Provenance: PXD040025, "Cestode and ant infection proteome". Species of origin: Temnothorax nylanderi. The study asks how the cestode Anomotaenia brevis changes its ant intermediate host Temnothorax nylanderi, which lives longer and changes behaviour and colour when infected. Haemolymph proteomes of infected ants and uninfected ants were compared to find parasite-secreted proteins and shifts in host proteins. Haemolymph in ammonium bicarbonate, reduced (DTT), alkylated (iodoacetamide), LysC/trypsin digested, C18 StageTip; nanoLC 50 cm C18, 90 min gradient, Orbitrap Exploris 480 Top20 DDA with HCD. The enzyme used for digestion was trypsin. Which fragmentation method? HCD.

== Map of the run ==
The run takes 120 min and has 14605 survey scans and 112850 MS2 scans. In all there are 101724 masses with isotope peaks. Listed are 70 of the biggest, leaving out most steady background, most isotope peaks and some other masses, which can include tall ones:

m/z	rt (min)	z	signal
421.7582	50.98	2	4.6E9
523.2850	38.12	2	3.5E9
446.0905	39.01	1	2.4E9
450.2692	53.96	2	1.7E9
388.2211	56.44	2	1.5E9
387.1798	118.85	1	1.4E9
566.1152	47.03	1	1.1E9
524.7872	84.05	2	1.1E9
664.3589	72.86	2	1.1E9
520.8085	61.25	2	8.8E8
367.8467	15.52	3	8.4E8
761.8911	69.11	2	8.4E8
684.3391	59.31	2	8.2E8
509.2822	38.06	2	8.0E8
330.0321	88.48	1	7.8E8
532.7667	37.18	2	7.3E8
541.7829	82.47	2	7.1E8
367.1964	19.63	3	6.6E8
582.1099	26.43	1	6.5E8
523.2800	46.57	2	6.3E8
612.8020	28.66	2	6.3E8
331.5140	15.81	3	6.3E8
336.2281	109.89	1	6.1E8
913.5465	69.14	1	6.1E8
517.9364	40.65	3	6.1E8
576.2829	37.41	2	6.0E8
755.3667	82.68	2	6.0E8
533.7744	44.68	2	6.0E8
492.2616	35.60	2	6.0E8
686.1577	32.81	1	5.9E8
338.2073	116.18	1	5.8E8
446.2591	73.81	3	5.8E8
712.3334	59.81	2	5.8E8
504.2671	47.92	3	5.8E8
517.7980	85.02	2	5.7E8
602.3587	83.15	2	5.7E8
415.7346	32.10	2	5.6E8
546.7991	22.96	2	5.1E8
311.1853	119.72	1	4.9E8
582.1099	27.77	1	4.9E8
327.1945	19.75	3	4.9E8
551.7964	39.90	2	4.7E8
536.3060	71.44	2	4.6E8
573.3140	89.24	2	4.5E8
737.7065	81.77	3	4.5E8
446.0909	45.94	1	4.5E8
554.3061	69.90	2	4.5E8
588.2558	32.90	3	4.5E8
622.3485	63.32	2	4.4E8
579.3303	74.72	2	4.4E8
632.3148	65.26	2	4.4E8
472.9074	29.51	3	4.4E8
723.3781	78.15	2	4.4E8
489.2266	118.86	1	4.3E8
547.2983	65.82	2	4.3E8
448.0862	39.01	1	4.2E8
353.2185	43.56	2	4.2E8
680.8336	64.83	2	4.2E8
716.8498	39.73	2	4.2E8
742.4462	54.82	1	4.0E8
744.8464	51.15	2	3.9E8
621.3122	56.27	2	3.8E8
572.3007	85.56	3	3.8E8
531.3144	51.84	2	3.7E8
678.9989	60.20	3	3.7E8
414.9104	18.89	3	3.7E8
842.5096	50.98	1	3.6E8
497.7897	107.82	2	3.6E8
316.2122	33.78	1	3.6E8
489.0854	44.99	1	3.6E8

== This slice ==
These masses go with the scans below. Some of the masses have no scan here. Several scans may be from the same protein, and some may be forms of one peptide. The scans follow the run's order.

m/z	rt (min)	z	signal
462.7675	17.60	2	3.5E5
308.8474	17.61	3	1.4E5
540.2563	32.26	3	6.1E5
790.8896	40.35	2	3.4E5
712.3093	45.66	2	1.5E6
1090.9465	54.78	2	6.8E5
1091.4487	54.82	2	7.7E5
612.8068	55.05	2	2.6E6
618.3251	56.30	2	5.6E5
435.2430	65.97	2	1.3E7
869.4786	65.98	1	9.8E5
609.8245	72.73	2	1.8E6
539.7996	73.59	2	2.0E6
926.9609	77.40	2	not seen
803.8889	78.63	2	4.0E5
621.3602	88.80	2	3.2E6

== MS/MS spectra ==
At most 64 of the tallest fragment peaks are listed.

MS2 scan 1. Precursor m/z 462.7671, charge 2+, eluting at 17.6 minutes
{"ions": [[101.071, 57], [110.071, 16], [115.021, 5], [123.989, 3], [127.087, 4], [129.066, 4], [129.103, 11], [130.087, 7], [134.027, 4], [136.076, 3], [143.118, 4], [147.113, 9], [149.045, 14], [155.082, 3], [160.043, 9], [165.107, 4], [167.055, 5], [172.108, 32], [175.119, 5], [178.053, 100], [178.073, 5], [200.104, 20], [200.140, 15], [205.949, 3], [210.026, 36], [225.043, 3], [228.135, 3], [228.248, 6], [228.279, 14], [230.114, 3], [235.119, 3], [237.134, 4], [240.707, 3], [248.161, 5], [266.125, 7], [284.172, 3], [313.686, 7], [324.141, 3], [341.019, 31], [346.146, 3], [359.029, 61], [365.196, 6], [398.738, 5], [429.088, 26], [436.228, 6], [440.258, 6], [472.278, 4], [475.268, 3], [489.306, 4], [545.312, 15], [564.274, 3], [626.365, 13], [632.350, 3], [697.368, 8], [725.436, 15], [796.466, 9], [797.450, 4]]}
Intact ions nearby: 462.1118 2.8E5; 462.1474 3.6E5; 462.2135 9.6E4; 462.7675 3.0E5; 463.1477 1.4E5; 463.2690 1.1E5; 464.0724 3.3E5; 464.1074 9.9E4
Best match: (cam)-AAVHQLTK
Match probability: 85%
Alternative assignments: none close
Assigned peaks:
a_1: 101.071
a_2: 172.108
b_2: 200.104
immonium H: 110.071
y_6: 725.436
y_5: 626.365
y_1-18: 129.103
y_1: 147.113
y_7: 796.466
y_1-17: 130.087
y_5(2+): 313.686
int VHQ: 365.196
b_4: 436.228
y_7(2+): 398.738
y_2: 248.161
y_4: 489.306
y_4-17: 472.278
b_1: 129.066

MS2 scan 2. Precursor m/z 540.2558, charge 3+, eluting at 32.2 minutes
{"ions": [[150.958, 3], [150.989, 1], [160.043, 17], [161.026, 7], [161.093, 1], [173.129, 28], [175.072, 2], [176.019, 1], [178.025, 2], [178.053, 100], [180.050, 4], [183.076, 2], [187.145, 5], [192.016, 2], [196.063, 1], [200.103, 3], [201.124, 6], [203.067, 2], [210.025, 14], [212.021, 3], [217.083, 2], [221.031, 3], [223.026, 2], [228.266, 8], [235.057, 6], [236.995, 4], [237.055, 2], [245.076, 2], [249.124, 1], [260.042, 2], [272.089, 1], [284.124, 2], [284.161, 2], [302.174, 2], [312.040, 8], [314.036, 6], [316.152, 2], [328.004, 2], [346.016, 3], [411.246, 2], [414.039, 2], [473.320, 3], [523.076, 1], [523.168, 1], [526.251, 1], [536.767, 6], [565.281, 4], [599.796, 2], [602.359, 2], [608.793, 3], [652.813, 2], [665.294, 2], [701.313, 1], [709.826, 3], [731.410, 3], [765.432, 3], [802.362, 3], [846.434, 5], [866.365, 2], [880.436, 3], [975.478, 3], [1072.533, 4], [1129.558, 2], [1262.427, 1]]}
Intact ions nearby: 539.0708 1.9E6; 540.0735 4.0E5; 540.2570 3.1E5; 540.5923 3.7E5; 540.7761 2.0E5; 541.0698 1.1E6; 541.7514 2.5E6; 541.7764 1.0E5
Best match: SLDSSGPEDEEGIRK
Match probability: 99%
Alternative assignments: none close
Assigned peaks:
a_2: 173.129
y_9(2+): 536.767
b_2: 201.124
y_7: 846.434
y_10(2+): 565.281
y_9: 1072.533
y_11(2+): 608.793
y_8: 975.478
y_6: 731.410
y_13(2+): 709.826
y_4: 473.320
y_11-18(2+): 599.796
y_10: 1129.558
int GPE: 284.124
y_5: 602.359
b_3: 316.152
y_13-17(2+): 701.313

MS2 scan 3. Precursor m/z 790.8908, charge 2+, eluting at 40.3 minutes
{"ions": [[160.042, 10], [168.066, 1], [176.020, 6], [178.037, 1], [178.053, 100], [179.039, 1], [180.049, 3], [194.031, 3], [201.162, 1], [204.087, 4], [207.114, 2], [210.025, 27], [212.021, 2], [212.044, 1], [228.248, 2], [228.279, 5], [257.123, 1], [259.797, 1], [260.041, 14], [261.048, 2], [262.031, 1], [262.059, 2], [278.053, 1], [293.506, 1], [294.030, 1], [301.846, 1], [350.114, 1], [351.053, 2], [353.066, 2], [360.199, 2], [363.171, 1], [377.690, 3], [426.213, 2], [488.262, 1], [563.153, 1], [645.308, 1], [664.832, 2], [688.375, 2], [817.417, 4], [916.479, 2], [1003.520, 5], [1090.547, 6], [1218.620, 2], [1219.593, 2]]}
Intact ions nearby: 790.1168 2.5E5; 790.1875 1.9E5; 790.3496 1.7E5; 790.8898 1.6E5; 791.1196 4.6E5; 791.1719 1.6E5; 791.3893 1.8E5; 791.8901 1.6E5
Best match: YAQQSSVESIQAGGR
Match probability: 90%
Alternative assignments: none close
Assigned peaks:
y_11: 1090.547
y_10: 1003.520
y_8: 817.417
y_12: 1218.620
y_7: 688.375
y_9: 916.479
y_13-18(2+): 664.832
a_2: 207.114
y_4: 360.199
y_5: 488.262
b_3: 363.171

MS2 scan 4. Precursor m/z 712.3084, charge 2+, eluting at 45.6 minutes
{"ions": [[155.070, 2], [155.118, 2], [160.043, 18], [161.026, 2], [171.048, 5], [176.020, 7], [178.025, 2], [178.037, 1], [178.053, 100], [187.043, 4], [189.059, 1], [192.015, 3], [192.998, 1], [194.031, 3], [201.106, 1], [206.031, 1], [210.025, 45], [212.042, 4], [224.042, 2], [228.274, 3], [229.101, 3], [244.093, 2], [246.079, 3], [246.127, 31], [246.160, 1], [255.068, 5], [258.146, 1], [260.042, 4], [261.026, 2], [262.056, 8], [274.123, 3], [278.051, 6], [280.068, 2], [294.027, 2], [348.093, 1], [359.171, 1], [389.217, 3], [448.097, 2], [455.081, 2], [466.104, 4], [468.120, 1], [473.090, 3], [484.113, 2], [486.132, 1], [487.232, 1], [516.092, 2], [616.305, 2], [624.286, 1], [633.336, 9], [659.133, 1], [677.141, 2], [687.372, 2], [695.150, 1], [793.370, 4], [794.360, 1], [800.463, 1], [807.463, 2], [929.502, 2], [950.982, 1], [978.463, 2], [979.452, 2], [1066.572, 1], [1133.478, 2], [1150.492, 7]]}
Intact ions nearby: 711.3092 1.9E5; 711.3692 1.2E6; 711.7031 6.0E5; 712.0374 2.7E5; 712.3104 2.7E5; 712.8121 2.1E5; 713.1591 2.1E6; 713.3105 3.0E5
Best match: C(cam)IGDGQC(cam)PFNQK
Match probability: 75%
Alternative assignments: none close
Assigned peaks:
a_2: 246.127
y_5: 633.336
y_10: 1150.492
y_6: 793.370
y_3: 389.217
b_2: 274.123
y_8: 978.463
y_10-17: 1133.478
y_5-17: 616.305
y_2-17: 258.146

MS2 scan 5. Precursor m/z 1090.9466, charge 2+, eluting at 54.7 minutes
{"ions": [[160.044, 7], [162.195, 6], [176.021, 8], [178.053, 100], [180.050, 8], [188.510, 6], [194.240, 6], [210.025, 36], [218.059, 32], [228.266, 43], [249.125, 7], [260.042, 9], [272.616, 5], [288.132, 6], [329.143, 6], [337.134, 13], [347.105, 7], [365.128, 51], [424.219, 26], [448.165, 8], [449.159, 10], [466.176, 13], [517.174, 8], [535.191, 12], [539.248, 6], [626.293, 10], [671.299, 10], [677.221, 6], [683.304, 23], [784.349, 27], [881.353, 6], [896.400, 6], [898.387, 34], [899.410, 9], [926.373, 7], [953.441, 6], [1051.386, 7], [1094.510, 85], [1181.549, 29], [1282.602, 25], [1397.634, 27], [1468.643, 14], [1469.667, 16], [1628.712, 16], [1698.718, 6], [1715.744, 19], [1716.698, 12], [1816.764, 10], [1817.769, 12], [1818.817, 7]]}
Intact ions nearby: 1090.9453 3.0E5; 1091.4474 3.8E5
Best match: C(cam)GFTSC(cam)ADTSPVNTGSDGGYK
Match probability: 99%
Alternative assignments: none close
Assigned peaks:
y_11: 1094.510
b_3: 365.128
y_9: 898.387
b_2: 218.059
y_12: 1181.549
y_14: 1397.634
y_8: 784.349
y_4: 424.219
y_13: 1282.602
y_7: 683.304
y_17: 1715.744
y_16: 1628.712
y_15: 1468.643
b_4: 466.176
a_3: 337.134
y_18 M+1: 1817.769
b_5-18: 535.191
y_18: 1816.764
b_4-18: 448.165
int C(cam)AD: 347.105
int FT: 249.125
y_5: 539.248
y_17-17: 1698.718
y_9-17: 881.353

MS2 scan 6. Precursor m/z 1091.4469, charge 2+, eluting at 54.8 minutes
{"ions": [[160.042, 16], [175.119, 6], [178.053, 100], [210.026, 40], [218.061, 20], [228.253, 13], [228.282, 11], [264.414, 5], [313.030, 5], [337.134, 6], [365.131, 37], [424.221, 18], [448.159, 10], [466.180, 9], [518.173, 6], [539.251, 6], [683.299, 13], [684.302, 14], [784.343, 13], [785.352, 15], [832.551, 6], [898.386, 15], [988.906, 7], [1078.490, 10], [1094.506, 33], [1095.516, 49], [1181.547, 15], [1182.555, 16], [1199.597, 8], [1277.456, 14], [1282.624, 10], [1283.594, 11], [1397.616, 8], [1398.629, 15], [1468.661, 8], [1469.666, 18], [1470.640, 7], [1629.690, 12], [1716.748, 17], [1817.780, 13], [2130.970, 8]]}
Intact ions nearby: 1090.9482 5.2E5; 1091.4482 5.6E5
Best match: C(cam)GFTSC(cam)ADTSPVNTGSDGGYK at M+1
Match probability: 99%
Alternative assignments: none close
Assigned peaks:
y_11 M+1: 1095.516
b_3: 365.131
y_11: 1094.506
b_2: 218.061
y_15 M+1: 1469.666
y_4: 424.221
y_12 M+1: 1182.555
y_9: 898.386
y_8 M+1: 785.352
y_14 M+1: 1398.629
y_12: 1181.547
y_7 M+1: 684.302
y_7: 683.299
y_8: 784.343
b_4-18: 448.159
b_4: 466.180
y_15: 1468.661
y_14: 1397.616
a_3: 337.134
y_5: 539.251

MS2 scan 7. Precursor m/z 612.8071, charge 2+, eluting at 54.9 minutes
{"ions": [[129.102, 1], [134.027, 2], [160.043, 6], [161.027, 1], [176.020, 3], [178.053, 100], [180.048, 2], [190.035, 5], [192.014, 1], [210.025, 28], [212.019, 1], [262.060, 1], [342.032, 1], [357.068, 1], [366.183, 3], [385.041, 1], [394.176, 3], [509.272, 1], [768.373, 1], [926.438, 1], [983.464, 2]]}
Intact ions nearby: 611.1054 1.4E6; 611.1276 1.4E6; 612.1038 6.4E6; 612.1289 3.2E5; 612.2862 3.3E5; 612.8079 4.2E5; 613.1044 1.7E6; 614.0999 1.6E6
Best match: GALGSAC(cam)VSQFK
Match probability: 90%
Alternative assignments: none close
Assigned peaks:
y_9: 983.464
y_1-18: 129.102
y_4: 509.272
y_8: 926.438
y_6: 768.373

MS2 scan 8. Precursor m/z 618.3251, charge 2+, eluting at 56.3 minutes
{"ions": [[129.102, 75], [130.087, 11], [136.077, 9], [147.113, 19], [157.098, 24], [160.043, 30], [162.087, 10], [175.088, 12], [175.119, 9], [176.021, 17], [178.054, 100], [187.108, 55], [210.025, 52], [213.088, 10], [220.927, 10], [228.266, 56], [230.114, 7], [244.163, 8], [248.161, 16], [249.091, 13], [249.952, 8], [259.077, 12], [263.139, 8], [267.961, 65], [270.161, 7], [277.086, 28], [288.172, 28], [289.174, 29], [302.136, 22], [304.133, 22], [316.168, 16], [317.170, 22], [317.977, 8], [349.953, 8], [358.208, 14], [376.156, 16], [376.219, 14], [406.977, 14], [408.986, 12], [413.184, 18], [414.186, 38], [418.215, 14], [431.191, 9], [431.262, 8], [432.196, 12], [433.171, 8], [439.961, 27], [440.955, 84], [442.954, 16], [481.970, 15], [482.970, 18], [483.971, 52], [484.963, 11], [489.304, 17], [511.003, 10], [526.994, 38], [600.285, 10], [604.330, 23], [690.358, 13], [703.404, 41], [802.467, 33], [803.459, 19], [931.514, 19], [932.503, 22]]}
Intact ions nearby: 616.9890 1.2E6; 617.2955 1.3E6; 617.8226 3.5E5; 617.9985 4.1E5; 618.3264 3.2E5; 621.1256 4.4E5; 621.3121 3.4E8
Best match: GVM(ox)EVVDIQTK at M+1
Match probability: 99%
Alternative assignments: none close
Assigned peaks:
a_2: 129.102
y_6: 703.404
y_7: 802.467
b_2: 157.098
y_5: 604.330
b_3: 304.133
y_1: 147.113
y_8: 931.514
y_4: 489.304
int VM(ox)E: 376.156
y_2: 248.161
y_3: 376.219
y_3-18: 358.208
y_1-17: 130.087
b_4: 433.171

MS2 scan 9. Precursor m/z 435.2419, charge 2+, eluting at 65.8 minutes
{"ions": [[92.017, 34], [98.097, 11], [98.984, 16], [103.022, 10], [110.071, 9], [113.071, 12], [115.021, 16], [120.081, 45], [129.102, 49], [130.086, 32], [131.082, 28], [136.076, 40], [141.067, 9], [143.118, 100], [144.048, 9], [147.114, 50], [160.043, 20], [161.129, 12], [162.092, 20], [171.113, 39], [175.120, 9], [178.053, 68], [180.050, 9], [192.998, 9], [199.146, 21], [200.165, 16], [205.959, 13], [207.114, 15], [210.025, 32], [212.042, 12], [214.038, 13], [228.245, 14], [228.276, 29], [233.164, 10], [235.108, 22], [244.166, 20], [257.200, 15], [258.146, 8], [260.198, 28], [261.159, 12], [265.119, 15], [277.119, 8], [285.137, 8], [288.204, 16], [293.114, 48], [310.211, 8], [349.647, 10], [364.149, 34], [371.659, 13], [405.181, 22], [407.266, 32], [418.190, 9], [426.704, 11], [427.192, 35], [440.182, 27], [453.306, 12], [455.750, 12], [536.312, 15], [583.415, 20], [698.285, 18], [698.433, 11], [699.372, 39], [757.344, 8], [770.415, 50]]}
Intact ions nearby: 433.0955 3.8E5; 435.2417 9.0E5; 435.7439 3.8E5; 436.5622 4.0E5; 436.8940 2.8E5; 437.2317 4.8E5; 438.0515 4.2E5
Best match: VAYEFLK
Match probability: 99%
Alternative assignments: none close
Assigned peaks:
a_2: 143.118
y_6: 770.415
y_1: 147.114
y_1-18: 129.102
immonium F: 120.081
immonium Y: 136.076
y_5: 699.372
b_2: 171.113
int AYE: 364.149
y_1-17: 130.086
y_3: 407.266
y_2: 260.198
int YEF: 440.182
y_4: 536.312

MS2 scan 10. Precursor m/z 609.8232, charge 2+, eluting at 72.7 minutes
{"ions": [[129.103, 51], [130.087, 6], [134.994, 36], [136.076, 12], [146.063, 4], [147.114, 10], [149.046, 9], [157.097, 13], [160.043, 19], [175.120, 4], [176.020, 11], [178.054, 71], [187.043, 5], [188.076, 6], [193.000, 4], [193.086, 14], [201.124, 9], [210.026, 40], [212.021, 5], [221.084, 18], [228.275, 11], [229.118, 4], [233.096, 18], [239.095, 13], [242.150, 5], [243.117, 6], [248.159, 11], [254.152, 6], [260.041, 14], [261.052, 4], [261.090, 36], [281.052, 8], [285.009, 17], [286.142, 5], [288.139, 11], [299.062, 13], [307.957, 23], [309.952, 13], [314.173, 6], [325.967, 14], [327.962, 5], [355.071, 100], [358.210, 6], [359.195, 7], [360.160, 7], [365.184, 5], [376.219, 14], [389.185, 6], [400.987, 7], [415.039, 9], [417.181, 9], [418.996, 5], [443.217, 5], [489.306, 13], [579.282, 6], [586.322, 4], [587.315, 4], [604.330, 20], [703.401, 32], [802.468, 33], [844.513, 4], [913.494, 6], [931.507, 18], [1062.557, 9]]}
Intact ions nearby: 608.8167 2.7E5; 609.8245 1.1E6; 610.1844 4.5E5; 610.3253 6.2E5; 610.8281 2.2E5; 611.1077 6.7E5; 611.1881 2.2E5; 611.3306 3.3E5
Best match: GVMEVVDIQTK
Match probability: 99%
Alternative assignments: none close
Assigned peaks:
a_2: 129.103
y_7: 802.468
y_6: 703.401
y_5: 604.330
y_8: 931.507
y_3: 376.219
b_2: 157.097
y_4: 489.306
y_2: 248.159
b_3: 288.139
y_1: 147.114
b_4: 417.181
y_9: 1062.557
int VME: 360.160
y_3-17: 359.195
int VVD: 314.173
y_1-17: 130.087
y_3-18: 358.210
y_8-18: 913.494
a_4: 389.185
int EVVD: 443.217
y_5-18: 586.322
y_5-17: 587.315

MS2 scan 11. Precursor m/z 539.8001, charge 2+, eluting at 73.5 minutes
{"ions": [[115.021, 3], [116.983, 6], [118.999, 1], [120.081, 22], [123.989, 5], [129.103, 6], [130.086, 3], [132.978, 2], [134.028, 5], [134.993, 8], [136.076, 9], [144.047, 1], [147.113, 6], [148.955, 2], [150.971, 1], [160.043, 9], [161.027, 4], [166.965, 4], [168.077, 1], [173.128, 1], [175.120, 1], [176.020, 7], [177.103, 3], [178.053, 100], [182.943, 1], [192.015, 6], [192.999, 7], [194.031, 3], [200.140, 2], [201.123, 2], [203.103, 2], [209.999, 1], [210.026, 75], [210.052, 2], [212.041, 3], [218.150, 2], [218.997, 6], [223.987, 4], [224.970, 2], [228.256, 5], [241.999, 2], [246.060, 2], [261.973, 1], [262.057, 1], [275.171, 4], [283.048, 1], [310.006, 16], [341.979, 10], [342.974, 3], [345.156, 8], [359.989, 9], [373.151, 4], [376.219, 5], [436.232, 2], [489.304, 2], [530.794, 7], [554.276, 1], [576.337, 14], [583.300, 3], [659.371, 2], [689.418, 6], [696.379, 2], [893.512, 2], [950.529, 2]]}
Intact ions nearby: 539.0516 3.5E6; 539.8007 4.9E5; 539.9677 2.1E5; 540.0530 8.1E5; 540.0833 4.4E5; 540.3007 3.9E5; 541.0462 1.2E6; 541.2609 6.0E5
Best match: QGGFLSLTGAK
Match probability: 99%
Alternative assignments: none close
Assigned peaks:
immonium F: 120.081
y_6: 576.337
precursor-18(2+): 530.794
y_7: 689.418
y_1-18: 129.103
y_1: 147.113
y_4: 376.219
y_3: 275.171
b_4-17: 373.151
y_1-17: 130.086
y_9: 893.512
y_2-17: 201.123
y_5: 489.304
y_10: 950.529
y_2: 218.150
y_2-18: 200.140
b_2-18: 168.077

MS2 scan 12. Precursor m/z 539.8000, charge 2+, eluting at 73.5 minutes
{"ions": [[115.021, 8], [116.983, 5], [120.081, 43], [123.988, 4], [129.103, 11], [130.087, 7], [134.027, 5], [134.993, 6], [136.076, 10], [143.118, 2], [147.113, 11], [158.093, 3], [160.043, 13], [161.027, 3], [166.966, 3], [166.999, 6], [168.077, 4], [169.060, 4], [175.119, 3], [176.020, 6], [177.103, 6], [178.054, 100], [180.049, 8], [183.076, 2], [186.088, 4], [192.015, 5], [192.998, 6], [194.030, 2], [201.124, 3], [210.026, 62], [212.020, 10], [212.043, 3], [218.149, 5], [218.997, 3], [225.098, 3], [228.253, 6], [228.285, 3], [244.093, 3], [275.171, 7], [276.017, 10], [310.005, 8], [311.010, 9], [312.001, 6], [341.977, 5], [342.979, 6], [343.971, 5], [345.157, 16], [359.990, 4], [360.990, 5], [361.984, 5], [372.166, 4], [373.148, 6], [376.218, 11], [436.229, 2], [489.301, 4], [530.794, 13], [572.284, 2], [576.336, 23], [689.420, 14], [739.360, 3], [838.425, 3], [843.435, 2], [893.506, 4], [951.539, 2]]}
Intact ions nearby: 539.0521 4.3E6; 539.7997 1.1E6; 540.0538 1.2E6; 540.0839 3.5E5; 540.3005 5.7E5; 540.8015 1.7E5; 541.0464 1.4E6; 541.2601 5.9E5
Same precursor as scan 11 and at about the same time. The peaks in common include scan 11's y_1, y_2, y_3, y_4, y_5, y_6, y_7 and y_9.
Best match: QGGFLSLTGAK
Match probability: 99%
Alternative assignments: none close
Assigned peaks:
immonium F: 120.081
y_6: 576.336
y_7: 689.420
precursor-18(2+): 530.794
y_1: 147.113
y_1-18: 129.103
y_4: 376.218
y_1-17: 130.087
y_3: 275.171
b_4-17: 373.148
y_2: 218.149
y_5: 489.301
b_4-18: 372.166
y_9: 893.506
b_2: 186.088
b_2-18: 168.077
b_2-17: 169.060
y_2-17: 201.124
a_2: 158.093
b_3-18: 225.098
b_6-18: 572.284
b_9-18: 843.435

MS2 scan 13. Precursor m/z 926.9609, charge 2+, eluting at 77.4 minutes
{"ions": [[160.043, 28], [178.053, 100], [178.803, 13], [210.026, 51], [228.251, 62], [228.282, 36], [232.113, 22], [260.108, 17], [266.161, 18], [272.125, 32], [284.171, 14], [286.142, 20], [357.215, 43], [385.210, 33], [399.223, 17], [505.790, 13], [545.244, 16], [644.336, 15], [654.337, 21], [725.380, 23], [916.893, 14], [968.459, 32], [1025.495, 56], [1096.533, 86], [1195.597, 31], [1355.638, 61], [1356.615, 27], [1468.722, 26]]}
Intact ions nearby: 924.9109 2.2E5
Best match: VDGIIC(cam)VAGGWAGGNAAHK
Match probability: 99%
Alternative assignments: none close
Assigned peaks:
y_12: 1096.533
y_14: 1355.638
y_11: 1025.495
a_4: 357.215
b_4: 385.210
y_10: 968.459
b_3: 272.125
y_13: 1195.597
y_15: 1468.722
y_8: 725.380
int C(cam)V-28: 232.113
y_7: 654.337
int DGI: 286.142
y_2-18: 266.161
int C(cam)V: 260.108
int DGII: 399.223
y_2: 284.171

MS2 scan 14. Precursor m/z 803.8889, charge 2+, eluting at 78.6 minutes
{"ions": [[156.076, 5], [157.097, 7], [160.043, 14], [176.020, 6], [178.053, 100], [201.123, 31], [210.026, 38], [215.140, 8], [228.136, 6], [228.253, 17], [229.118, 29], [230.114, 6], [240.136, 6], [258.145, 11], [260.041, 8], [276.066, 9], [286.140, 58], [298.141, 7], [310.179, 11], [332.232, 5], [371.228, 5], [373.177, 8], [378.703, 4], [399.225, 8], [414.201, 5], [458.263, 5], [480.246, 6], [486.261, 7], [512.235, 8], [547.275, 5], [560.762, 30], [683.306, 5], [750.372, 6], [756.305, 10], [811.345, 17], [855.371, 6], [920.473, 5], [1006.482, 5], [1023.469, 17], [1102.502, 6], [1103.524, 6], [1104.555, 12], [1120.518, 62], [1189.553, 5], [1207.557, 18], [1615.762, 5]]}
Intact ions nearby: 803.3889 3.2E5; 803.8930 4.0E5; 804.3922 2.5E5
Best match: DLGLSPPAVDSEDYK at M+1
Match probability: 99%
Alternative assignments: none close
Assigned peaks:
y_10: 1120.518
b_3: 286.140
a_2: 201.123
y_10(2+): 560.762
b_2: 229.118
y_11: 1207.557
y_9: 1023.469
y_2: 310.179
a_3: 258.145
y_6: 756.305
b_4: 399.225
y_9(2+): 512.235
b_5: 486.261
int PPAVD: 480.246
y_10-18: 1102.502
y_7: 855.371
a_4: 371.228
y_11-18: 1189.553
a_5: 458.263

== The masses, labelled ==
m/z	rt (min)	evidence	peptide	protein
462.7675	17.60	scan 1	(cam)-AAVHQLTK	Dihydropteridine reductase (A0A6J1QI46)
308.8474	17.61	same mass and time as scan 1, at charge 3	(cam)-AAVHQLTK	Dihydropteridine reductase (A0A6J1QI46)
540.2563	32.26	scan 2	SLDSSGPEDEEGIRK	palmitoyl-protein hydrolase (A0A4S2JTR6)
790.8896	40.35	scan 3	YAQQSSVESIQAGGR	Modular serine protease-like (A0A6J1PQW6)
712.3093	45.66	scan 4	C(cam)IGDGQC(cam)PFNQK (uncertain)	Waprin-Thr1-like (A0A6J1RGD7), if the peptide is right
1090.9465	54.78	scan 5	C(cam)GFTSC(cam)ADTSPVNTGSDGGYK	Waprin-Thr1-like (A0A6J1RGD7)
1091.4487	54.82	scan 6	C(cam)GFTSC(cam)ADTSPVNTGSDGGYK at M+1	Waprin-Thr1-like (A0A6J1RGD7)
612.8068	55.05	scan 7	GALGSAC(cam)VSQFK	Dihydropteridine reductase (A0A6J1QI46)
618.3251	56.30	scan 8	GVM(ox)EVVDIQTK at M+1	Esterase E4 (A0A4S2KG06)
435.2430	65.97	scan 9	VAYEFLK	Esterase E4 (A0A4S2KG06)
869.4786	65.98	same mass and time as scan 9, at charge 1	VAYEFLK	Esterase E4 (A0A4S2KG06)
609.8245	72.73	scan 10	GVMEVVDIQTK	Esterase E4 (A0A4S2KG06)
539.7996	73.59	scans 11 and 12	QGGFLSLTGAK	Dihydropteridine reductase (A0A6J1QI46)
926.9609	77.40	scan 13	VDGIIC(cam)VAGGWAGGNAAHK	Dihydropteridine reductase (A0A6J1QI46)
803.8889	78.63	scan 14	DLGLSPPAVDSEDYK at M+1	Esterase E4 (A0A4S2KG06)
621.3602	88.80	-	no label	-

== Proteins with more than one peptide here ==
- Scans 1, 7, 11, 12 and 13: 4 peptides of Dihydropteridine reductase (LOC112461154, A0A6J1QI46, Temnothorax curvispinosus). These scans cover residues 15-26, 75-93, 123-133 and 150-157 of its 237 residues.
- Scans 8, 9, 10 and 14: 3 peptides of Esterase E4 (DBV15_04378, A0A4S2KG06, Temnothorax longispinosus). These scans cover residues 299-305, 1199-1209 and 1260-1274 of its 1342 residues.